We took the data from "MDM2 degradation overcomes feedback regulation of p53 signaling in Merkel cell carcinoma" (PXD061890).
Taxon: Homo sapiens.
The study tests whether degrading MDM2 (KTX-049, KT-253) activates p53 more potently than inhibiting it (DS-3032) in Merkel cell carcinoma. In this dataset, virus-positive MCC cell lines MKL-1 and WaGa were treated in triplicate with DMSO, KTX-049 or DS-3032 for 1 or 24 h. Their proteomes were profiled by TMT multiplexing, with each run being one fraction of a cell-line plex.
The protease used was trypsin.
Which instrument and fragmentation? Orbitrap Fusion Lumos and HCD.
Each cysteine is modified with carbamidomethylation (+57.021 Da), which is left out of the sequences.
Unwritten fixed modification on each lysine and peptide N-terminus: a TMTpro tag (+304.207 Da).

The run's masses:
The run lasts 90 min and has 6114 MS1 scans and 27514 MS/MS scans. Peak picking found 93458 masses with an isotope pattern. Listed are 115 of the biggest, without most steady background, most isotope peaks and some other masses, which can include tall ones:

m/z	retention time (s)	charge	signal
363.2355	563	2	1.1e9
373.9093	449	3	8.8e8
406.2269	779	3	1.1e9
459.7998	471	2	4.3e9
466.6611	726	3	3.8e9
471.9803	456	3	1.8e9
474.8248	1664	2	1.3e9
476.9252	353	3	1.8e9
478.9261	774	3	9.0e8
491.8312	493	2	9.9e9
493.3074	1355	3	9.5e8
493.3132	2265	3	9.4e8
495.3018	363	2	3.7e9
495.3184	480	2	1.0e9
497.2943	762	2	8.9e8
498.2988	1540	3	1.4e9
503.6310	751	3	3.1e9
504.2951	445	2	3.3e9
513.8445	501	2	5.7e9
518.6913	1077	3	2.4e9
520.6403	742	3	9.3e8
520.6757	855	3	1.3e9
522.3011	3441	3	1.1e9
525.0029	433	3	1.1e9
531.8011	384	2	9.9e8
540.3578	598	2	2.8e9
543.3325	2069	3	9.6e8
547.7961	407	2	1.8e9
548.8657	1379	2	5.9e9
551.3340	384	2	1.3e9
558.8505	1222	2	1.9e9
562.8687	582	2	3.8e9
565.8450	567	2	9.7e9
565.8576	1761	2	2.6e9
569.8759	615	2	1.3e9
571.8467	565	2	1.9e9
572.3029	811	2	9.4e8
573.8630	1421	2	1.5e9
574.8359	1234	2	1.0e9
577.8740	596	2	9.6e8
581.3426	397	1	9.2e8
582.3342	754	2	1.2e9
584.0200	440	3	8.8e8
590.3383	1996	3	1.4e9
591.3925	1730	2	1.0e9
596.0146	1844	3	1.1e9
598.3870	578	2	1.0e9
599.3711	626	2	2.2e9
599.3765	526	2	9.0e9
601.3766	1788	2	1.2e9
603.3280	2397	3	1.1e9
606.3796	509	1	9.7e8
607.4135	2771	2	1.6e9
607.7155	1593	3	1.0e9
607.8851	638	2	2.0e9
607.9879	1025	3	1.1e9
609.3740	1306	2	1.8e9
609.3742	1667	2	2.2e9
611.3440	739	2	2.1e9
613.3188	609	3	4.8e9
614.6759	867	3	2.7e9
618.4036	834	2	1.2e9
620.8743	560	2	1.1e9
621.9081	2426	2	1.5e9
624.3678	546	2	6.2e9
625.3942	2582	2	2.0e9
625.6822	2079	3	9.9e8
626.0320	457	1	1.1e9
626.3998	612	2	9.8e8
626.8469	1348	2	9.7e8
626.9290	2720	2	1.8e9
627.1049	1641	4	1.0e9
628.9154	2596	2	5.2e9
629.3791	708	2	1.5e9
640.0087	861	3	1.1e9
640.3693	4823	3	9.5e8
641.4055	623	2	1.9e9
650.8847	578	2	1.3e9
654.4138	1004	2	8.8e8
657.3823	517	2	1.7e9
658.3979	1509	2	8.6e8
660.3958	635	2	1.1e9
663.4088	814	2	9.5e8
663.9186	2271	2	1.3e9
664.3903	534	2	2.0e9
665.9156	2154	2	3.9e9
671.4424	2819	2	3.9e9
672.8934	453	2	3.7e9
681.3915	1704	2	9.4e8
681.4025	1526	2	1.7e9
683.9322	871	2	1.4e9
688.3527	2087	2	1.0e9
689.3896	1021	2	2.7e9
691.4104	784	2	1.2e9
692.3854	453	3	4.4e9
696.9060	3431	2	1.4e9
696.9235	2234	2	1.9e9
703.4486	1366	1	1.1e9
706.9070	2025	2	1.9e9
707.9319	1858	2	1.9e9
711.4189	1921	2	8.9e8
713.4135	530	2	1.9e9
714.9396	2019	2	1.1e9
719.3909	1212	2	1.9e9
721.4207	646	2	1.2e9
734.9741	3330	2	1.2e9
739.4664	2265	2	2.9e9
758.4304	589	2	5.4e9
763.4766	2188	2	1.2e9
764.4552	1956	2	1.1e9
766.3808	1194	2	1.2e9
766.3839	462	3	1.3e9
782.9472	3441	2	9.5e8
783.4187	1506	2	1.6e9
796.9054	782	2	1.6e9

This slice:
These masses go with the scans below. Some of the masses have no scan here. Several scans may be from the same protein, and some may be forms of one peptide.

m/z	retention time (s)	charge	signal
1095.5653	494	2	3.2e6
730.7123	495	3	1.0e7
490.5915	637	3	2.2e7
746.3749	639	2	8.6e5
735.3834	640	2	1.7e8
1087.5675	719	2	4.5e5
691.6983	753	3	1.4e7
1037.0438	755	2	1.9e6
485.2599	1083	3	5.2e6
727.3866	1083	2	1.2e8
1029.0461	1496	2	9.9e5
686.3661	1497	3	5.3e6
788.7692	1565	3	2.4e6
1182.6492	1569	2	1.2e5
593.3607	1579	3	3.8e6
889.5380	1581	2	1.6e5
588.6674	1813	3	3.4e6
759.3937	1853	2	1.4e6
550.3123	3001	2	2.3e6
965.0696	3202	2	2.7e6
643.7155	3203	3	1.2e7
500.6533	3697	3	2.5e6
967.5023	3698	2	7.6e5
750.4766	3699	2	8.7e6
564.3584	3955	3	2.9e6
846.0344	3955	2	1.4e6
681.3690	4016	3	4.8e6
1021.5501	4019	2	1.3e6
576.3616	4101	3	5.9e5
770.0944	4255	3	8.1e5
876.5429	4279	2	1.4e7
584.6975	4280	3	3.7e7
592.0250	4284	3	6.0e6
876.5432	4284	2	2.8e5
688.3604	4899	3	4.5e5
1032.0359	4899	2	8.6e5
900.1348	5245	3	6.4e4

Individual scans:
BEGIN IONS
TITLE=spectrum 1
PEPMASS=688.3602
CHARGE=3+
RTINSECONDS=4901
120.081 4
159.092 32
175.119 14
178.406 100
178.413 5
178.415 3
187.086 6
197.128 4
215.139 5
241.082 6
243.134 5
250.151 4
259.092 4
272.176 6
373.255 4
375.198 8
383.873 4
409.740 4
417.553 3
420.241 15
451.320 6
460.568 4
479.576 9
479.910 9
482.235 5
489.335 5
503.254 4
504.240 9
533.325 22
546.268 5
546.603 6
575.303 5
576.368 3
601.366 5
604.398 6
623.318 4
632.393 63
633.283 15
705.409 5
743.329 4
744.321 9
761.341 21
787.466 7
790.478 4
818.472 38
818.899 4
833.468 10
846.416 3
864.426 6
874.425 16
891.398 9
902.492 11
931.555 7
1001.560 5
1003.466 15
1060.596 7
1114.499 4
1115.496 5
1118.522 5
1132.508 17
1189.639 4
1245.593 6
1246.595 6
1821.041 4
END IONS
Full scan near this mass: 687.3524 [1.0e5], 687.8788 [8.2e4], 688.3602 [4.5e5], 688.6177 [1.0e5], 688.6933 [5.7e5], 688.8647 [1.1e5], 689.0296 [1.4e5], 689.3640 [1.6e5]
Explained peaks: 175.119 = y1, 375.198 = y3, 504.240 = y4, 633.283 = y5, 761.341 = y6, 874.425 = y7, 1003.466 = y8, 1132.508 = y9, 1245.593 = y10, 420.241 = b1, 533.325 = b2, 632.393 = b3, 818.472 = b4, 931.555 = b5, 1060.596 = b6, 1189.639 = b7, 743.329 = y6-18, 744.321 = y6-17, 1114.499 = y9-18, 604.398 = a3, 790.478 = a4, 215.139 = internal-LE-28, 241.082 = internal-EE-18, 243.134 = internal-LE, 259.092 = internal-EE, 159.092 = W immonium, 1115.496 = y9-18 iso1, 1246.595 = y10 iso1
ID: DLVWLEEIQEEAER
Probability correct: 0.99
Runners-up: none in contention

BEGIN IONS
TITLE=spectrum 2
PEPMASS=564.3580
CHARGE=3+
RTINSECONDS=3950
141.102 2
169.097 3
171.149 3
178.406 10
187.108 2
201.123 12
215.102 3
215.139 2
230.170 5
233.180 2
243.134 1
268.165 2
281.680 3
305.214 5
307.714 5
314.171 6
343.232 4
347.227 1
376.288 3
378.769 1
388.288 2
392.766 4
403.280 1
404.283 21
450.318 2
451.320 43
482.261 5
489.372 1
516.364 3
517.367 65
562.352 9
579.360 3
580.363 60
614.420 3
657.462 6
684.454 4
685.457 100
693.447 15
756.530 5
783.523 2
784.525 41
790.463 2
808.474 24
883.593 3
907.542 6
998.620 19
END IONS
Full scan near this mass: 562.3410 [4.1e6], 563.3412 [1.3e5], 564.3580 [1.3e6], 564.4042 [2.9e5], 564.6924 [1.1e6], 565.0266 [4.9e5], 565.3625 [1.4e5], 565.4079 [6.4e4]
Explained peaks: 451.320 = y1, 580.363 = y2, 693.447 = y3, 347.227 = y3(2+), 808.474 = y4, 907.542 = y5, 404.283 = b1, 517.367 = b2, 614.420 = b3, 685.457 = b4, 784.525 = b5, 883.593 = b6, 998.620 = b7, 562.352 = y2-18, 281.680 = y2-18(2+), 790.463 = y4-18, 376.288 = a1, 489.372 = a2, 657.462 = a4, 756.530 = a5, 141.102 = internal-PA-28, 169.097 = internal-PA, 187.108 = internal-VD-28, 215.102 = internal-VD, 215.139 = internal-IE-28, 243.134 = internal-IE, 268.165 = internal-PAV, 314.171 = internal-VVD, 482.261 = internal-PAVVD, 305.214 = cleaved tag
ID: VLPAVVDIEK
Probability correct: 0.99
Runners-up: none in contention

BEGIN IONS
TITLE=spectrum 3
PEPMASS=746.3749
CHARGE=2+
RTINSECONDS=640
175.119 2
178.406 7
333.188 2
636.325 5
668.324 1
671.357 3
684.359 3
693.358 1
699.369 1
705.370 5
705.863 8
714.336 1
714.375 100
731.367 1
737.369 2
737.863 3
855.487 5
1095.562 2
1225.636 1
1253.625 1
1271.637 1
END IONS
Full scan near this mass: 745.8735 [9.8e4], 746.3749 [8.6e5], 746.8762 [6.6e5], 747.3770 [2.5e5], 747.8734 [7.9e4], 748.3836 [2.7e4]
Explained peaks: 175.119 = y1, 333.188 = y3, 731.367 = y7-64, 1095.562 = b7-64, 1253.625 = b9-64, 714.375 = precursor-64(2+), 737.369 = precursor-18(2+), 737.863 = precursor-17(2+)
ID: LQESVM[+15.9949]EASR with a sodium ion in place of a proton (+21.982 Da) (unlocalised)
Probability correct: 0.40
Runners-up: another sequence or form (0.60)

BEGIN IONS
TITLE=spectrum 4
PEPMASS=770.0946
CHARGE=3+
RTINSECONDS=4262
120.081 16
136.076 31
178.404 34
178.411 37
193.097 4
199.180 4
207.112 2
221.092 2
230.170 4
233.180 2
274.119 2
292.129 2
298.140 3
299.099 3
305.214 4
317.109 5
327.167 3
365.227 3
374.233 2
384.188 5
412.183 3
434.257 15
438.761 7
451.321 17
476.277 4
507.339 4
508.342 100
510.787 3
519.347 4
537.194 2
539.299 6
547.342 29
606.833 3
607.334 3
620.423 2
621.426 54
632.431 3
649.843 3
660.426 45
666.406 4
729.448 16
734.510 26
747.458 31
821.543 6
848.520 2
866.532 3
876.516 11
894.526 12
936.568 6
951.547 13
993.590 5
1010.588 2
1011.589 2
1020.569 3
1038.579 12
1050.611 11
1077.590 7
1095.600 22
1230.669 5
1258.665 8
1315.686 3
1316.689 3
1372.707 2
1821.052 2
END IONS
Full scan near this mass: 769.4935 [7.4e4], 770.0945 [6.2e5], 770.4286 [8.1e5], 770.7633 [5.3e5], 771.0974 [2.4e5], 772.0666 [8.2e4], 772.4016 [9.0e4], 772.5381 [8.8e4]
Explained peaks: 451.321 = y1, 508.342 = y2, 621.426 = y3, 734.510 = y4, 821.543 = y5, 936.568 = y6, 993.590 = y7, 1050.611 = y8, 434.257 = b1, 547.342 = b2, 660.426 = b3, 747.458 = b4, 894.526 = b5, 951.547 = b6, 1038.579 = b7, 1095.600 = b8, 1258.665 = b9, 1315.686 = b10, 1372.707 = b11, 729.448 = b4-18, 876.516 = b5-18, 1020.569 = b7-18, 1077.590 = b8-18, 519.347 = a2, 632.431 = a3, 866.532 = a5, 1010.588 = a7, 1230.669 = a9, 193.097 = internal-GY-28, 221.092 = internal-GY, 274.119 = internal-SFG-18, 292.129 = internal-SFG, 317.109 = internal-GGN[+0.9840]S, 120.081 = F immonium, 136.076 = Y immonium, 305.214 = cleaved tag, 1011.589 = a7 iso1, 1316.689 = b10 iso1
ID: EIISFGSGYGGN[+0.9840]SLLGK
Probability correct: 0.99
Runners-up: none in contention

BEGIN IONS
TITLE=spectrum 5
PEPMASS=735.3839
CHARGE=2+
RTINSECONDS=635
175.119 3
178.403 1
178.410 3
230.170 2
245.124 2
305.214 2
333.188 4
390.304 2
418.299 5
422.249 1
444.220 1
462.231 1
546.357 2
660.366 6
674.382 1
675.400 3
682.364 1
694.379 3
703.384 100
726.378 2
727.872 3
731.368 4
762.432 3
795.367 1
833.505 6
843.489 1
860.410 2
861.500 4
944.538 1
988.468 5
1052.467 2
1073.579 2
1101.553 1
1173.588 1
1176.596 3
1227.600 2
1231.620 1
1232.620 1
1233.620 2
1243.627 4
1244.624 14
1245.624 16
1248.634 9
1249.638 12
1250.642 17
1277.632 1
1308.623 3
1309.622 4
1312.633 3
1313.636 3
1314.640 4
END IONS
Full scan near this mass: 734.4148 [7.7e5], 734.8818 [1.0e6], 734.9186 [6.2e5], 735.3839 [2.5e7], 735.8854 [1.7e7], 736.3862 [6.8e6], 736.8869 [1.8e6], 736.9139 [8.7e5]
Explained peaks: 175.119 = y1, 333.188 = y3, 462.231 = y4, 795.367 = y7, 1052.467 = y9, 418.299 = b1, 546.357 = b2, 675.400 = b3, 762.432 = b4, 861.500 = b5, 245.124 = y2-17, 444.220 = y4-18, 731.368 = y7-64, 860.410 = y8-64, 988.468 = y9-64, 843.489 = b5-18, 944.538 = b6-64, 1073.579 = b7-64, 1277.632 = b9-18, 390.304 = a1, 833.505 = a5, 703.384 = precursor-64(2+), 726.378 = precursor-18(2+), 305.214 = cleaved tag
ID: LQESVM[+15.9949]EASR
Probability correct: 0.90
Runners-up: none in contention

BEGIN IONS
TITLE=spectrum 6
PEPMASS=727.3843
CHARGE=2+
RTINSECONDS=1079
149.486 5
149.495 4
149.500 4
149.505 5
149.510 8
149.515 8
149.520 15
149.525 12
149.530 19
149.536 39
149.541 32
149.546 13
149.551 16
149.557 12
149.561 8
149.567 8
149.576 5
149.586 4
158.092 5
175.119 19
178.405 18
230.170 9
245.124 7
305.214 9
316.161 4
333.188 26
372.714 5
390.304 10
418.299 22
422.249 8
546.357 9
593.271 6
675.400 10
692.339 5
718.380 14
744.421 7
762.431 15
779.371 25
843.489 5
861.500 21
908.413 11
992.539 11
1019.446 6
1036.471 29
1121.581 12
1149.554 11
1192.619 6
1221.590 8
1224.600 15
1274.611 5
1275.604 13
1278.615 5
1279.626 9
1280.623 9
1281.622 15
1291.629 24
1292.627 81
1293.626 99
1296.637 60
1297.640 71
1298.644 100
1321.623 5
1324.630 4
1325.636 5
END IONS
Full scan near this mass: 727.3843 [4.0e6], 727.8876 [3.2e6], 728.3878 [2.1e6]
Relative to scan 5, the neutral mass is about 16.00 Da lighter. Shared peaks include scan 5's b1, b2, b3, b4, b5, y1 and y3. Moved by the same mass: scan 5's y7 to 779.371, y9 to 1036.471.
Explained peaks: 175.119 = y1, 333.188 = y3, 593.271 = y5, 692.339 = y6, 779.371 = y7, 908.413 = y8, 1036.471 = y9, 418.299 = b1, 546.357 = b2, 675.400 = b3, 762.431 = b4, 861.500 = b5, 992.539 = b6, 1121.581 = b7, 1192.619 = b8, 158.092 = y1-17, 245.124 = y2-17, 316.161 = y3-17, 1019.446 = y9-17, 744.421 = b4-18, 843.489 = b5-18, 390.304 = a1, 718.380 = precursor-18(2+), 305.214 = cleaved tag
ID: LQESVMEASR
Probability correct: 0.99
Runners-up: none in contention

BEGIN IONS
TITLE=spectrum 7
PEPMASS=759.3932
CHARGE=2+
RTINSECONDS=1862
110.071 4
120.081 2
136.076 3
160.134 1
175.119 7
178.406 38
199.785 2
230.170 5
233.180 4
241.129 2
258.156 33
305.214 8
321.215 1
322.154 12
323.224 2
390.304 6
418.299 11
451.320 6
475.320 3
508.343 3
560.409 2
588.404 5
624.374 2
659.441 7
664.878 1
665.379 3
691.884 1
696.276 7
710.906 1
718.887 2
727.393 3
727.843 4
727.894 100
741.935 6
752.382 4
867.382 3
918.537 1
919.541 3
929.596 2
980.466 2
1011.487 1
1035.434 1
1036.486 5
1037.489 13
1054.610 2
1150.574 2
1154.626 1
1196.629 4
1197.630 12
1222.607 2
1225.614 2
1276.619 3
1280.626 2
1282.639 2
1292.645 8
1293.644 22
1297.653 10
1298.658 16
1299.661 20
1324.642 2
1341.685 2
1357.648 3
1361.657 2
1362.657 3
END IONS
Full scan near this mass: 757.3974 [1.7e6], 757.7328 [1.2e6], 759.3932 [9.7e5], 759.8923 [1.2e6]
Explained peaks: 175.119 = y1, 322.154 = y2, 418.299 = b1, 475.320 = b2, 588.404 = b3, 659.441 = b4, 918.537 = b6, 1196.629 = b8, 258.156 = y2-64, 696.276 = y5-64, 1036.486 = y9-64, 390.304 = a1, 560.409 = a3, 727.393 = precursor-64(2+), 136.076 = Y immonium, 305.214 = cleaved tag
ID: IGLAVCYDM[+15.9949]R
Probability correct: 0.90
Runners-up: none in contention

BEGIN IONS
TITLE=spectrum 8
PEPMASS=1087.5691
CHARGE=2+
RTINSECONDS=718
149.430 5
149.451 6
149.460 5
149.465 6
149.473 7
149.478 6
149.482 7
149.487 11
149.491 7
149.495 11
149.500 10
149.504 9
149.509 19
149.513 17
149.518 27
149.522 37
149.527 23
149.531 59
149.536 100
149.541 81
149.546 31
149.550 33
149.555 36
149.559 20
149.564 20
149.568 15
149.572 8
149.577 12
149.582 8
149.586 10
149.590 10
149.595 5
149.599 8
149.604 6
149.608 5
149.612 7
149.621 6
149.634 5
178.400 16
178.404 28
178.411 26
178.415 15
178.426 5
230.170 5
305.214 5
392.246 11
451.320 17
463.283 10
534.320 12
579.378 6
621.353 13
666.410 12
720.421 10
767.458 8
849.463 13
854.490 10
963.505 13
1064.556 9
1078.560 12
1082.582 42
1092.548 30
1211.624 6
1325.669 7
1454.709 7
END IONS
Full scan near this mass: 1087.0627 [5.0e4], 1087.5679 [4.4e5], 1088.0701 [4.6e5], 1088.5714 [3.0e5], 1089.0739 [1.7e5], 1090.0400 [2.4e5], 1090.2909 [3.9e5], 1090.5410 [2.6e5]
Explained peaks: 451.320 = y1, 579.378 = y2, 666.410 = y3, 767.458 = y4, 854.490 = y5, 1082.582 = y7, 1211.624 = y8, 1325.669 = y9, 1454.709 = y10, 392.246 = b1, 463.283 = b2, 534.320 = b3, 621.353 = b4, 720.421 = b5, 849.463 = b6, 963.505 = b7, 1092.548 = b8, 1064.556 = a8, 1078.560 = precursor-18(2+), 305.214 = cleaved tag
ID: SAASVENEPMSTSQK
Probability correct: 0.99
Runners-up: none in contention

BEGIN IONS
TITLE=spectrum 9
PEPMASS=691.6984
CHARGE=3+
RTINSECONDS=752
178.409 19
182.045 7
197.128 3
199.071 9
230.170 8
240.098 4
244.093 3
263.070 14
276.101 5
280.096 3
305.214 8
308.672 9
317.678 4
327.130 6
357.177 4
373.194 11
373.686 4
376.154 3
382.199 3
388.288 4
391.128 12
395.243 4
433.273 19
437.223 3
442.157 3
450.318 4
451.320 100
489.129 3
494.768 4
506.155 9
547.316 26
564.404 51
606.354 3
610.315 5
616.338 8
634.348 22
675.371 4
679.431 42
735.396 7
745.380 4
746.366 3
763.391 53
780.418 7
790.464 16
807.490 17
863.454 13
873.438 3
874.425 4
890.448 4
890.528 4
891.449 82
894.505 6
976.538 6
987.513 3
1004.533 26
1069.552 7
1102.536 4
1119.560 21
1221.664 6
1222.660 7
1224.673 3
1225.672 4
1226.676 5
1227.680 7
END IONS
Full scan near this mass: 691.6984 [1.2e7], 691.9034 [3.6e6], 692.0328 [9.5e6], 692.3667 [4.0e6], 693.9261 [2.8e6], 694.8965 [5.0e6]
Explained peaks: 451.320 = y1, 564.404 = y2, 679.431 = y3, 807.490 = y4, 1069.552 = y6, 433.273 = b1, 547.316 = b2, 634.348 = b3, 763.391 = b4, 891.449 = b5, 1004.533 = b6, 1119.560 = b7, 790.464 = y4-17, 395.243 = y4-18(2+), 890.528 = y5-64, 616.338 = b3-18, 745.380 = b4-18, 746.366 = b4-17, 873.438 = b5-18, 874.425 = b5-17, 987.513 = b6-17, 1102.536 = b7-17, 606.354 = a3, 735.396 = a4, 863.454 = a5, 976.538 = a6, 244.093 = internal-QD, 263.070 = internal-DM[+15.9949], 276.101 = internal-M[+15.9949]Q, 357.177 = internal-QID, 376.154 = internal-IDM[+15.9949], 391.128 = internal-DM[+15.9949]Q, 506.155 = internal-DM[+15.9949]QD, 305.214 = cleaved tag
ID: QNSEQIDM[+15.9949]QDIK
Probability correct: 0.99
Runners-up: none in contention

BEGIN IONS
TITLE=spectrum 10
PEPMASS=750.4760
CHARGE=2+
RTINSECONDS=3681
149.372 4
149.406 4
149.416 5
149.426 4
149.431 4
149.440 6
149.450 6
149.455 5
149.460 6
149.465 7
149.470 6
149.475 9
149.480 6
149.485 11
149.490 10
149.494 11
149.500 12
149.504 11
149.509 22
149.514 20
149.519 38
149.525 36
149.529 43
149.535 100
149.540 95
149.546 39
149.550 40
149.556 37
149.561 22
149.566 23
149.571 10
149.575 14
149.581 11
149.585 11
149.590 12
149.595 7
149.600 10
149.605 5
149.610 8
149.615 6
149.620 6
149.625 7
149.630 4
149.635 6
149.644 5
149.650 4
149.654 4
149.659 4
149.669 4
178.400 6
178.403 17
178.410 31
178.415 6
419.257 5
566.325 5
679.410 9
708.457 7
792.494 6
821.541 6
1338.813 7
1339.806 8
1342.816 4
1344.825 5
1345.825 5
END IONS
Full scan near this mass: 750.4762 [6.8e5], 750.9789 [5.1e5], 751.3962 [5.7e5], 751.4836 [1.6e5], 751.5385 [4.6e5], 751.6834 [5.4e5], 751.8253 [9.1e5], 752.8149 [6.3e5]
Explained peaks: 708.457 = y4, 821.541 = y5, 419.257 = b1, 566.325 = b2, 679.410 = b3, 792.494 = b4
ID: NFILGSLK
Probability correct: 0.90
Runners-up: none in contention

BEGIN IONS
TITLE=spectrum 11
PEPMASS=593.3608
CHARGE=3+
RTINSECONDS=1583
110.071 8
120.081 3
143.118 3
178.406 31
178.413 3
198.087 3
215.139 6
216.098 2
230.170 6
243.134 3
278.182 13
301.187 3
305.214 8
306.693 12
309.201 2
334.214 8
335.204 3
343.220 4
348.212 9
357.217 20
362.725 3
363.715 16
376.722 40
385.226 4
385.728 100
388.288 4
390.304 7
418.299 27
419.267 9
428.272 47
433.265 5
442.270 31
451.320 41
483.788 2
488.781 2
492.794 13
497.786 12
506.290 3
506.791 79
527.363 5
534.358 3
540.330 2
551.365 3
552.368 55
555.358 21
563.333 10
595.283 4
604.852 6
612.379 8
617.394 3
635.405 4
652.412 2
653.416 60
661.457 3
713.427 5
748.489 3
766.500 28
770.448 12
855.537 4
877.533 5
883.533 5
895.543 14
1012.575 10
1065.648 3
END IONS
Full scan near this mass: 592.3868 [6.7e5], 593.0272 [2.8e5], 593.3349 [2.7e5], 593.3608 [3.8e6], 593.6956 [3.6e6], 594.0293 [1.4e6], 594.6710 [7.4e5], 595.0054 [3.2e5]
Explained peaks: 451.320 = y1, 552.368 = y2, 653.416 = y3, 766.500 = y4, 895.543 = y5, 1065.648 = y7, 418.299 = b1, 555.358 = b2, 278.182 = b2(2+), 612.379 = b3, 306.693 = b3(2+), 713.427 = b4, 357.217 = b4(2+), 770.448 = b5, 385.728 = b5(2+), 883.533 = b6, 442.270 = b6(2+), 1012.575 = b7, 506.791 = b7(2+), 563.333 = b8(2+), 534.358 = y2-18, 635.405 = y3-18, 748.489 = y4-18, 877.533 = y5-18, 348.212 = b4-18(2+), 376.722 = b5-18(2+), 433.265 = b6-18(2+), 497.786 = b7-18(2+), 604.852 = b9-18(2+), 390.304 = a1, 527.363 = a2, 855.537 = a6, 198.087 = internal-GTG-18, 215.139 = internal-LT, 216.098 = internal-GTG, 243.134 = internal-LE, 110.071 = H immonium, 305.214 = cleaved tag
ID: IHGTGLELTTK
Probability correct: 0.99
Runners-up: none in contention

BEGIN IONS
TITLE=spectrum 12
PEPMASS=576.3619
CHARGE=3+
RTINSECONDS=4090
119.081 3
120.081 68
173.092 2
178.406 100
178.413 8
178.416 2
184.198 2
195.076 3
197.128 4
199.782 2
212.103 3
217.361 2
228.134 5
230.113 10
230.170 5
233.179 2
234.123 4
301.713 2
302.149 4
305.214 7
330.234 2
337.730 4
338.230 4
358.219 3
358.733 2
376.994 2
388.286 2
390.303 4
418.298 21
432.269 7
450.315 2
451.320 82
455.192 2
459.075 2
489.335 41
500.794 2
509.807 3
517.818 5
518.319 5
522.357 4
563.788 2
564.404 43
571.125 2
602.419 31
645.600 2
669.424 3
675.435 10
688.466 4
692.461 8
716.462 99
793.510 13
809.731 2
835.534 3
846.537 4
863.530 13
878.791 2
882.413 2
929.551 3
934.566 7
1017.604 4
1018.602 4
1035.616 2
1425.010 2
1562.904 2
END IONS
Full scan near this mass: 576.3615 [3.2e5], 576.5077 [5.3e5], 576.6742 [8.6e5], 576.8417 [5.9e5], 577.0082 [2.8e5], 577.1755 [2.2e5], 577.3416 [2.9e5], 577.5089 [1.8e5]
Explained peaks: 451.320 = y1, 564.404 = y2, 692.461 = y3, 793.510 = y4, 418.298 = b1, 489.335 = b2, 602.419 = b3, 716.462 = b4, 863.530 = b5, 934.566 = b6, 1035.616 = b7, 675.435 = y3-17, 846.537 = y5-18, 1017.604 = b7-18, 390.303 = a1, 688.466 = a4, 835.534 = a5, 173.092 = internal-AT, 212.103 = internal-TQ-18, 228.134 = internal-LN, 230.113 = internal-TQ, 120.081 = F immonium, 305.214 = cleaved tag, 1018.602 = b7-18 iso1
ID: LALNFATQIK
Probability correct: 0.99
Runners-up: none in contention

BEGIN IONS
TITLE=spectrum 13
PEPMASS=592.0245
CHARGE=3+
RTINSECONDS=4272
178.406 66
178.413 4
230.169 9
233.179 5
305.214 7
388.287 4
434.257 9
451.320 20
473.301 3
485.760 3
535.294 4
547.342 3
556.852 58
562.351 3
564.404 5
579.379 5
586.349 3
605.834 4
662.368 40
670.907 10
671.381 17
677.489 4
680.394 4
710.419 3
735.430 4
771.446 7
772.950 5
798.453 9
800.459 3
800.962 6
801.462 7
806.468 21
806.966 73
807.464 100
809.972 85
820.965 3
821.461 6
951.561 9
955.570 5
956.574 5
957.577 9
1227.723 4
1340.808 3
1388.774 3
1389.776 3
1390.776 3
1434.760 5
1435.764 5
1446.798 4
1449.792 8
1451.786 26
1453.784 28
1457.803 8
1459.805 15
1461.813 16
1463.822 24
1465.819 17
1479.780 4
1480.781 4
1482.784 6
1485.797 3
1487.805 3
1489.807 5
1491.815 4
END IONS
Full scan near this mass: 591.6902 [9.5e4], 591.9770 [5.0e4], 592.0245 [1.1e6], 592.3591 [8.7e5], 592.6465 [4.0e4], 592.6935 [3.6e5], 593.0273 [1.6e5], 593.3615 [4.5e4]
Explained peaks: no ion series assigned
ID: unidentified

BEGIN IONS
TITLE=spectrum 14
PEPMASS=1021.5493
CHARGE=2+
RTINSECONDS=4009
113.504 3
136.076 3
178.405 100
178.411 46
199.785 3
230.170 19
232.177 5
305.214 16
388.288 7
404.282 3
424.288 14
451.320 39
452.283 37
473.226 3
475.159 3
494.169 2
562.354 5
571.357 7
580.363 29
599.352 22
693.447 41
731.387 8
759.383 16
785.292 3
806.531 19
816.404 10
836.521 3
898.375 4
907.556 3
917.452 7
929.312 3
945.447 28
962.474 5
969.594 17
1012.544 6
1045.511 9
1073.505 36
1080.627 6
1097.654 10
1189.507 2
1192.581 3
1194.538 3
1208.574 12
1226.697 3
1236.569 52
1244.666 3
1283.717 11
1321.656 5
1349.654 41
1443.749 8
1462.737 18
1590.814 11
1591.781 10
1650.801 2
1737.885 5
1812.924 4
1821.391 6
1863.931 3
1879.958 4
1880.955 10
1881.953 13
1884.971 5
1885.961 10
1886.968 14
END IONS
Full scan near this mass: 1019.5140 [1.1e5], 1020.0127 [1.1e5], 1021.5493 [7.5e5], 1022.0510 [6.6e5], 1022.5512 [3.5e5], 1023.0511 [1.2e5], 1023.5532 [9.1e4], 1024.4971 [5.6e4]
Explained peaks: 451.320 = y1, 580.363 = y2, 693.447 = y3, 806.531 = y4, 969.594 = y5, 1097.654 = y6, 1226.697 = y7, 1283.717 = y8, 1443.749 = y9, 1590.814 = y10, 452.283 = b1, 599.352 = b2, 759.383 = b3, 816.404 = b4, 945.447 = b5, 1073.505 = b6, 1236.569 = b7, 1349.654 = b8, 1462.737 = b9, 1591.781 = b10, 562.354 = y2-18, 1080.627 = y6-17, 424.288 = a1, 571.357 = a2, 731.387 = a3, 917.452 = a5, 1045.511 = a6, 1208.574 = a7, 1321.656 = a8, 1012.544 = precursor-18(2+), 475.159 = internal-CGEQ, 494.169 = internal-FCGE, 136.076 = Y immonium, 305.214 = cleaved tag
ID: FFCGEQYILEK
Probability correct: 0.99
Runners-up: none in contention

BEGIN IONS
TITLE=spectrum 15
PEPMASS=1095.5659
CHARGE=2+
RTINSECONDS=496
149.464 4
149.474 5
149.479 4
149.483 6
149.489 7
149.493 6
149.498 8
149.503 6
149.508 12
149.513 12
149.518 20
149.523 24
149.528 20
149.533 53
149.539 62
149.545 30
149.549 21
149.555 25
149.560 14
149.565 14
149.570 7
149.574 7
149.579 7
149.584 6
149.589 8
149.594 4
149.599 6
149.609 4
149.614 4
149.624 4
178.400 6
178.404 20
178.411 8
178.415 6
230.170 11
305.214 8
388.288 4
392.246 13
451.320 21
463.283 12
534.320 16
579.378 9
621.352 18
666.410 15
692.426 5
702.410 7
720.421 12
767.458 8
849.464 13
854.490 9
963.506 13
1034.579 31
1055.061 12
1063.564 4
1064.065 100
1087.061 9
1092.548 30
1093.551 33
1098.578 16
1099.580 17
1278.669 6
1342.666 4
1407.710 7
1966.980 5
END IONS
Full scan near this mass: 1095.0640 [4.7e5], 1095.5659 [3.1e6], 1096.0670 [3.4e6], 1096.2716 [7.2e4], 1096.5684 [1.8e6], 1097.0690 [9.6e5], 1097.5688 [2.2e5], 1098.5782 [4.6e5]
Against scan 8, this peptide measures about 15.99 Da heavier. Shared peaks include scan 8's b6, b7, b8, y1, y2, y3, y4 and y5. Moved by the same mass: that scan's y7 to 1098.578.
Explained peaks: 451.320 = y1, 579.378 = y2, 666.410 = y3, 767.458 = y4, 854.490 = y5, 1098.578 = y7, 392.246 = b1, 463.283 = b2, 534.320 = b3, 621.352 = b4, 720.421 = b5, 849.464 = b6, 963.506 = b7, 1092.548 = b8, 1034.579 = y7-64, 702.410 = b5-18, 692.426 = a5, 1063.564 = precursor-64(2+), 305.214 = cleaved tag, 1093.551 = b8 iso1, 1099.580 = y7 iso1
ID: SAASVENEPM[+15.9949]STSQK
Probability correct: 0.99
Runners-up: none in contention

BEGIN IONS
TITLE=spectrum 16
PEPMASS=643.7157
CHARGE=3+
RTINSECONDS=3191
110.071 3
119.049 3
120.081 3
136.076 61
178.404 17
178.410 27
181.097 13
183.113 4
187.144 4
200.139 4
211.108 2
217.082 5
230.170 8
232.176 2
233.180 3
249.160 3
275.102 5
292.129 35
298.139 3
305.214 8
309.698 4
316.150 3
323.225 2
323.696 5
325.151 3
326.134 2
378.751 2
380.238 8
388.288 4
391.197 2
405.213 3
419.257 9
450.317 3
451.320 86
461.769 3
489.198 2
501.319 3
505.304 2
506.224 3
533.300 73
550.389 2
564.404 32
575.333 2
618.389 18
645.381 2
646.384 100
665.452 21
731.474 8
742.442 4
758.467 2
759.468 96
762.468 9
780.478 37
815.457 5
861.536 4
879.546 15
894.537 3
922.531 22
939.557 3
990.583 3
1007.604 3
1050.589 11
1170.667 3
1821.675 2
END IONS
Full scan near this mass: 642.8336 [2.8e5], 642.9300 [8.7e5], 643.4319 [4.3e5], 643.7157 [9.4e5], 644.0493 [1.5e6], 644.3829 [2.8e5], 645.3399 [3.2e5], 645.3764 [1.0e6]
Explained peaks: 451.320 = y1, 564.404 = y2, 665.452 = y3, 780.478 = y4, 879.546 = y5, 1007.604 = y6, 1170.667 = y7, 419.257 = b1, 533.300 = b2, 646.384 = b3, 759.468 = b4, 922.531 = b5, 1050.589 = b6, 762.468 = y4-18, 861.536 = y5-18, 990.583 = y6-17, 742.442 = b4-17, 505.304 = a2, 618.389 = a3, 731.474 = a4, 894.537 = a5, 217.082 = internal-DT, 292.129 = internal-YQ, 298.139 = internal-VDT-18, 316.150 = internal-VDT, 391.197 = internal-YQV, 405.213 = internal-IYQ, 506.224 = internal-YQVD, 136.076 = Y immonium, 305.214 = cleaved tag
ID: NNLIYQVDTLK
Probability correct: 0.99
Runners-up: none in contention

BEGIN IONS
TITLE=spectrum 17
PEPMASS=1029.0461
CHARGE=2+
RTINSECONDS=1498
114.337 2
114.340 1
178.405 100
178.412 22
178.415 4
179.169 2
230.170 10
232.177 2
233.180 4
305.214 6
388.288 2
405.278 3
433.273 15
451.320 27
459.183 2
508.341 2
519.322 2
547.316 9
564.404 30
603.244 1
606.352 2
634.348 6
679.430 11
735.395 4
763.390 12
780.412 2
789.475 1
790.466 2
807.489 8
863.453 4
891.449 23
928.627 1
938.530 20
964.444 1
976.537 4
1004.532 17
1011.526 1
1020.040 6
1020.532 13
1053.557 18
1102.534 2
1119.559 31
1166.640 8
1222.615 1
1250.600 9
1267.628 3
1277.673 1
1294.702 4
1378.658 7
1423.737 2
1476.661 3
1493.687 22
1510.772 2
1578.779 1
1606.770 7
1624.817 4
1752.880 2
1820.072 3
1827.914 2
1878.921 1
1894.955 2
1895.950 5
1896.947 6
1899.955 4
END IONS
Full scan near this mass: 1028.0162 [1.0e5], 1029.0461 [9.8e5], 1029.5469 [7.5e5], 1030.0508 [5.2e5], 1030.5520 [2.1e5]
Relative to scan 9, the neutral mass is about 16.00 Da lighter. The peaks in common include scan 9's b4, b5, b6, b7, y1, y2, y3 and y4. Shifted by that mass: scan 9's y6 to 1053.557.
Explained peaks: 451.320 = y1, 564.404 = y2, 679.430 = y3, 807.489 = y4, 938.530 = y5, 1053.557 = y6, 1166.640 = y7, 1294.702 = y8, 1423.737 = y9, 1510.772 = y10, 1624.817 = y11, 433.273 = b1, 547.316 = b2, 634.348 = b3, 763.390 = b4, 891.449 = b5, 1004.532 = b6, 1119.559 = b7, 1250.600 = b8, 1378.658 = b9, 1493.687 = b10, 1606.770 = b11, 789.475 = y4-18, 790.466 = y4-17, 1277.673 = y8-17, 1102.534 = b7-17, 1476.661 = b10-17, 405.278 = a1, 519.322 = a2, 606.352 = a3, 735.395 = a4, 863.453 = a5, 976.537 = a6, 1578.779 = a11, 1020.040 = precursor-18(2+), 1020.532 = precursor-17(2+), 459.183 = internal-NSEQ, 305.214 = cleaved tag
ID: QNSEQIDMQDIK
Probability correct: 0.99
Runners-up: none in contention

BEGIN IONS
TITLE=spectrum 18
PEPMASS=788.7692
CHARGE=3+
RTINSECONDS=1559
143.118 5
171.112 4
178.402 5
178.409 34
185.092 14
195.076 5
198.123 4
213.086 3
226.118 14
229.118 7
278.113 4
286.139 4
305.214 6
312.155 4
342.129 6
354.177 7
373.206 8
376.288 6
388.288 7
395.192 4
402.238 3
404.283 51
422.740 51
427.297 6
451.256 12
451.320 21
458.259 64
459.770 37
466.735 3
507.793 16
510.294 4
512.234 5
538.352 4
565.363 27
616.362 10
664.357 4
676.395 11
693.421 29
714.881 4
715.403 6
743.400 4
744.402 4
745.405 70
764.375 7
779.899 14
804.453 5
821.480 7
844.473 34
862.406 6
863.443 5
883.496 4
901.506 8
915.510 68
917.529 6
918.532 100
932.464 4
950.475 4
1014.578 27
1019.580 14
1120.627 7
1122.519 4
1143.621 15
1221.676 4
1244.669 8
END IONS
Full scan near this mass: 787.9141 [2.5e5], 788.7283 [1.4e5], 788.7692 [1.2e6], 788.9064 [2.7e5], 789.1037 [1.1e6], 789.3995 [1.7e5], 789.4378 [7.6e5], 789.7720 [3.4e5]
Explained peaks: 451.320 = y1, 565.363 = y2, 693.421 = y3, 821.480 = y4, 918.532 = y5, 459.770 = y5(2+), 1019.580 = y6, 510.294 = y6(2+), 1120.627 = y7, 1221.676 = y8, 404.283 = b1, 616.362 = b3, 745.405 = b4, 844.473 = b5, 915.510 = b6, 1014.578 = b7, 1143.621 = b8, 1244.669 = b9, 676.395 = y3-17, 804.453 = y4-17, 901.506 = y5-17, 451.256 = y5-17(2+), 376.288 = a1, 143.118 = internal-VA-28, 171.112 = internal-VA, 185.092 = internal-PD-28, 198.123 = internal-PQ-28, 213.086 = internal-PD, 226.118 = internal-PQ, 229.118 = internal-EV, 342.129 = internal-PDE, 354.177 = internal-PQQ, 512.234 = internal-PDEVA, 305.214 = cleaved tag
ID: VPDEVAVETTTPQQNK
Probability correct: 0.99
Runners-up: none in contention

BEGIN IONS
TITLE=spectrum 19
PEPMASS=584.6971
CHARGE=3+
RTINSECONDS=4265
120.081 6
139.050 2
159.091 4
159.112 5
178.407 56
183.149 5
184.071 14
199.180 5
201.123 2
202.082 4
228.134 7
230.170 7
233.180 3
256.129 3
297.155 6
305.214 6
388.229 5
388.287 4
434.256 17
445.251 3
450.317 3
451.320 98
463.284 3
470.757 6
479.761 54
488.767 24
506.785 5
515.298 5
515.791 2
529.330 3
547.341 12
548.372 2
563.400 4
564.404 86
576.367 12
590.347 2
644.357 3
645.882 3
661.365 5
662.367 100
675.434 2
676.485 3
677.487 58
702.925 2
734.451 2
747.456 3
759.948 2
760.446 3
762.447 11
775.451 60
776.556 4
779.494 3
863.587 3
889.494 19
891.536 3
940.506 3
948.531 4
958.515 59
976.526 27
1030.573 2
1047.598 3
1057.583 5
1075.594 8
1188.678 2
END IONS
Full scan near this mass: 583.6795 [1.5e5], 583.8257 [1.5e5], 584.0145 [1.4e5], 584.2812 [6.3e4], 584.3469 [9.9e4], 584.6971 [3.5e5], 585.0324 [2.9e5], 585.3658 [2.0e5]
Explained peaks: 451.320 = y1, 564.404 = y2, 677.487 = y3, 776.556 = y4, 863.587 = y5, 434.256 = b1, 547.341 = b2, 662.367 = b3, 775.451 = b4, 889.494 = b5, 976.526 = b6, 1075.594 = b7, 1188.678 = b8, 529.330 = b2-18, 644.357 = b3-18, 958.515 = b6-18, 1057.583 = b7-18, 747.456 = a4, 948.531 = a6, 1047.598 = a7, 184.071 = internal-NS-18, 202.082 = internal-NS, 228.134 = internal-LN, 305.214 = cleaved tag
ID: ELDLNSVLLK
Probability correct: 0.99
Runners-up: none in contention

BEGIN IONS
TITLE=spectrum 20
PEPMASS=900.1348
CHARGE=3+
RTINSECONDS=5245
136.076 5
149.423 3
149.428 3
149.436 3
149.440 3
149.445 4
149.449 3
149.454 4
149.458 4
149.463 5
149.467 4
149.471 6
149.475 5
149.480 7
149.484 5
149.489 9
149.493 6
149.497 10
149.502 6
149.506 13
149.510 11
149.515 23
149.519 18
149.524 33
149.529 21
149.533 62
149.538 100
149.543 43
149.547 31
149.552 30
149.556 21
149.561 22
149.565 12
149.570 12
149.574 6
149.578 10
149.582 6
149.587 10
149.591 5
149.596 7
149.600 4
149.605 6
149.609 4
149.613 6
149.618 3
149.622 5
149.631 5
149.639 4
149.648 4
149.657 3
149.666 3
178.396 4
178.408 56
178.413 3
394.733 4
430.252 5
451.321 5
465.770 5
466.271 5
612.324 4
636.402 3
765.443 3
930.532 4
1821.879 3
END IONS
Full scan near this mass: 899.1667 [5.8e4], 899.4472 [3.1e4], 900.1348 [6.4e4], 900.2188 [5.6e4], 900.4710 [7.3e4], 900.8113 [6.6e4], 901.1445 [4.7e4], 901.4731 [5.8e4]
Explained peaks: 451.321 = y1, 394.733 = y4(2+), 430.252 = y5(2+), 930.532 = y6, 465.770 = y6(2+), 466.271 = y6(2+) iso1
ID: HGVFVGSAM[+15.9949]RSESTAAAEHK picked at isotope +2
Probability correct: 0.30
Runners-up: another sequence or form (0.70)

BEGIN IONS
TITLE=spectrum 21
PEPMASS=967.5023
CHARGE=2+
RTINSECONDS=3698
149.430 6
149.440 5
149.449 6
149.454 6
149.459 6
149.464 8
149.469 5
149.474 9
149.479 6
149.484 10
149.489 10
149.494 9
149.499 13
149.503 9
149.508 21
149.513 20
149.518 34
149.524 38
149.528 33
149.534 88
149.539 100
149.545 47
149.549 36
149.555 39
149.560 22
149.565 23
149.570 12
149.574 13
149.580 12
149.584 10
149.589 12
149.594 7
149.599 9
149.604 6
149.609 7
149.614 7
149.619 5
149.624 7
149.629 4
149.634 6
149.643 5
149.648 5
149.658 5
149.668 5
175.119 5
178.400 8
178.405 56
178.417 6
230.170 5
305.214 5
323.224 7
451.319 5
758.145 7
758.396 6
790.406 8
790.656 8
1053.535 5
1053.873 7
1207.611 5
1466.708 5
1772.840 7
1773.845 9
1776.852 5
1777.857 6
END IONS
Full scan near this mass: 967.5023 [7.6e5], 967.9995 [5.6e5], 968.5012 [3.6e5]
Explained peaks: 175.119 = y1, 1207.611 = y10, 1466.708 = y12, 305.214 = cleaved tag
ID: YCVYCLAEVSPLR
Probability correct: 0.90
Runners-up: none in contention

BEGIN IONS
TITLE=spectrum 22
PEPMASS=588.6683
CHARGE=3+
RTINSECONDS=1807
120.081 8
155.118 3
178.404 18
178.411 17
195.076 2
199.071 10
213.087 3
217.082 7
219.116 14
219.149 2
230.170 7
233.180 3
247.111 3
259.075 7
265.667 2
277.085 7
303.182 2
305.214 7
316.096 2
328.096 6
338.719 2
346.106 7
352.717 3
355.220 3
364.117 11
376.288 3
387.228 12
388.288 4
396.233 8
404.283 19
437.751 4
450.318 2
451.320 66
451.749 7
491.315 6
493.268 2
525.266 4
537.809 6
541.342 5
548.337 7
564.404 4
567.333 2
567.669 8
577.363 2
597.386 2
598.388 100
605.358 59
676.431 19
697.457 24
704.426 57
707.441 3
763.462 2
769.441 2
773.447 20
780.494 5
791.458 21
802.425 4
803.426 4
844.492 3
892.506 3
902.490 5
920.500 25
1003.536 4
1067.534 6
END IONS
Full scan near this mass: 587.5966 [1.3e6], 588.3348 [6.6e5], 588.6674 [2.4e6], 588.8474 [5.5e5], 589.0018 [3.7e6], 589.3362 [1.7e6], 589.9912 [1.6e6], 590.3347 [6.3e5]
Explained peaks: 451.320 = y1, 598.388 = y2, 697.457 = y3, 844.492 = y4, 404.283 = b1, 491.315 = b2, 548.337 = b3, 605.358 = b4, 704.426 = b5, 791.458 = b6, 920.500 = b7, 1067.534 = b8, 780.494 = y4-64, 773.447 = b6-18, 902.490 = b7-18, 1003.536 = b8-64, 376.288 = a1, 577.363 = a4, 676.431 = a5, 763.462 = a6, 892.506 = a7, 567.333 = precursor-64(3+), 199.071 = internal-SE-18, 217.082 = internal-SE, 219.116 = internal-M[+15.9949]V-28, 247.111 = internal-M[+15.9949]V, 259.075 = internal-EM[+15.9949]-18, 277.085 = internal-EM[+15.9949], 346.106 = internal-SEM[+15.9949]-18, 364.117 = internal-SEM[+15.9949], 120.081 = F immonium, 305.214 = cleaved tag
ID: VSGGVSEM[+15.9949]VFK
Probability correct: 0.99
Runners-up: none in contention

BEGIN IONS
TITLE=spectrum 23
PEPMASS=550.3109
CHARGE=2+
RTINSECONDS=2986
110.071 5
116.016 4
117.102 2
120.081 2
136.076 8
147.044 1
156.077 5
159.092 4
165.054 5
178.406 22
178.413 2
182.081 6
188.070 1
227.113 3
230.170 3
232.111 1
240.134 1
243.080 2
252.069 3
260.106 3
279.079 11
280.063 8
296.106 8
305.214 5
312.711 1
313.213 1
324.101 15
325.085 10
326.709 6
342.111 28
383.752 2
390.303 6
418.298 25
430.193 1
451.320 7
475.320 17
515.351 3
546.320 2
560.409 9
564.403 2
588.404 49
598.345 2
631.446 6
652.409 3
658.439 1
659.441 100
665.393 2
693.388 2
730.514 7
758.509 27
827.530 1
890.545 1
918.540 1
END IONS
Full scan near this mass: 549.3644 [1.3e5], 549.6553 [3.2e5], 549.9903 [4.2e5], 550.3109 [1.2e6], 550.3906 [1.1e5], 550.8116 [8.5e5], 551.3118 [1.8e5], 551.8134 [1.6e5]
Against scan 7, the neutral mass is about 418.16 Da lighter. The peaks in common include that scan's b1, b2, b3, b4 and b6.
Explained peaks: 182.081 = y1, 342.111 = y2, 418.298 = b1, 475.320 = b2, 588.404 = b3, 659.441 = b4, 758.509 = b5, 918.540 = b6, 324.101 = y2-18, 390.303 = a1, 560.409 = a3, 631.446 = a4, 730.514 = a5, 890.545 = a6, 232.111 = internal-VC-28, 260.106 = internal-VC, 136.076 = Y immonium, 305.214 = cleaved tag
ID: IGLAVCY
Probability correct: 0.99
Runners-up: none in contention

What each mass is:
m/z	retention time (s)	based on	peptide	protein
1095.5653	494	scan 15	SAASVENEPM[+15.9949]STSQK	CRYBG3
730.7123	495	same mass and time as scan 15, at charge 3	SAASVENEPM[+15.9949]STSQK	CRYBG3
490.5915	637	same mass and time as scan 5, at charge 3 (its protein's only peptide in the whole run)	LQESVM[+15.9949]EASR	RAD21 (rests on one peptide)
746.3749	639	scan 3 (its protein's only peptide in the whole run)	LQESVM[+15.9949]EASR, carrying a sodium ion in place of a proton (+21.982 Da) at an undetermined site (only a guess)	RAD21, if the peptide is right (rests on one peptide)
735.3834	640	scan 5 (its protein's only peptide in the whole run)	LQESVM[+15.9949]EASR	RAD21 (rests on one peptide)
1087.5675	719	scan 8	SAASVENEPMSTSQK	CRYBG3
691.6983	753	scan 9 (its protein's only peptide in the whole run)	QNSEQIDM[+15.9949]QDIK	ARID2 (rests on one peptide)
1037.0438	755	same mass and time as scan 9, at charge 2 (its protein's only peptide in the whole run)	QNSEQIDM[+15.9949]QDIK	ARID2 (rests on one peptide)
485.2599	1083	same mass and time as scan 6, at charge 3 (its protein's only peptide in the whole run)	LQESVMEASR	RAD21 (rests on one peptide)
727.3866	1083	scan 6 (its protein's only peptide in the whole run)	LQESVMEASR	RAD21 (rests on one peptide)
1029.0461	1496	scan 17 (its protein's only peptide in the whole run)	QNSEQIDMQDIK	ARID2 (rests on one peptide)
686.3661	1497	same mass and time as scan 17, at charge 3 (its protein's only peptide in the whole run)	QNSEQIDMQDIK	ARID2 (rests on one peptide)
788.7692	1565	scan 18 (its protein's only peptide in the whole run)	VPDEVAVETTTPQQNK	CTIF (rests on one peptide)
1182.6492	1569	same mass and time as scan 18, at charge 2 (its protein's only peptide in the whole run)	VPDEVAVETTTPQQNK	CTIF (rests on one peptide)
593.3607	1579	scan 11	IHGTGLELTTK	CRYBG3
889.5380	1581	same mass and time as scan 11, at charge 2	IHGTGLELTTK	CRYBG3
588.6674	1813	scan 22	VSGGVSEM[+15.9949]VFK	PTPRZ1
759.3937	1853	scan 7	IGLAVCYDM[+15.9949]R	NIT1
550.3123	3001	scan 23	IGLAVCY	NIT1
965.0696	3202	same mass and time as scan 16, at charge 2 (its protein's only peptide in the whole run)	NNLIYQVDTLK	LRRFIP2 (rests on one peptide)
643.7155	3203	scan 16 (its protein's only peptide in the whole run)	NNLIYQVDTLK	LRRFIP2 (rests on one peptide)
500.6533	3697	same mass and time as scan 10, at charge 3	NFILGSLK	CRYBG3
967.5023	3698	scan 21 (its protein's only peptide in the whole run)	YCVYCLAEVSPLR	TADA2B (rests on one peptide)
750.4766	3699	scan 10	NFILGSLK	CRYBG3
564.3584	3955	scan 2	VLPAVVDIEK	CRYBG3
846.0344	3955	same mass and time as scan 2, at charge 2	VLPAVVDIEK	CRYBG3
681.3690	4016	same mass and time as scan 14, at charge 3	FFCGEQYILEK	CRYBG3
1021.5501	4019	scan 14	FFCGEQYILEK	CRYBG3
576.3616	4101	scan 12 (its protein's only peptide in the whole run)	LALNFATQIK	DIAPH2 (rests on one peptide)
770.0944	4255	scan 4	EIISFGSGYGGN[+0.9840]SLLGK	PCK2 (or a close relative)
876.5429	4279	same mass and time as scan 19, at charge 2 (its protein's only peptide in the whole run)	ELDLNSVLLK	RNASET2 (rests on one peptide)
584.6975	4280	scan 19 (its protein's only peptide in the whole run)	ELDLNSVLLK	RNASET2 (rests on one peptide)
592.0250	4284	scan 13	unknown	-
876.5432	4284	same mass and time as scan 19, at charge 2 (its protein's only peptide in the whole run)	ELDLNSVLLK	RNASET2 (rests on one peptide)
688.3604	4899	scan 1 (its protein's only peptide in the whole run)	DLVWLEEIQEEAER	INCENP (rests on one peptide)
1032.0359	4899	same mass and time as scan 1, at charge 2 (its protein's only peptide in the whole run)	DLVWLEEIQEEAER	INCENP (rests on one peptide)
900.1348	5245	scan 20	HGVFVGSAM[+15.9949]RSESTAAAEHK picked at isotope +2 (only a guess)	PCK2, if the peptide is right

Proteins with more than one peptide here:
- Scans 2, 8, 10, 11, 14 and 15: 5 peptides of Very large A-kinase anchor protein (CRYBG3, Q68DQ2). These scans cover residues 47-61, 1862-1882, 2373-2380 and 2623-2633 of its 2970 residues.
- Scans 7 and 23: 2 peptides of Deaminated glutathione amidase (NIT1, Q86X76). These scans cover residues 198-207 of its 327 residues.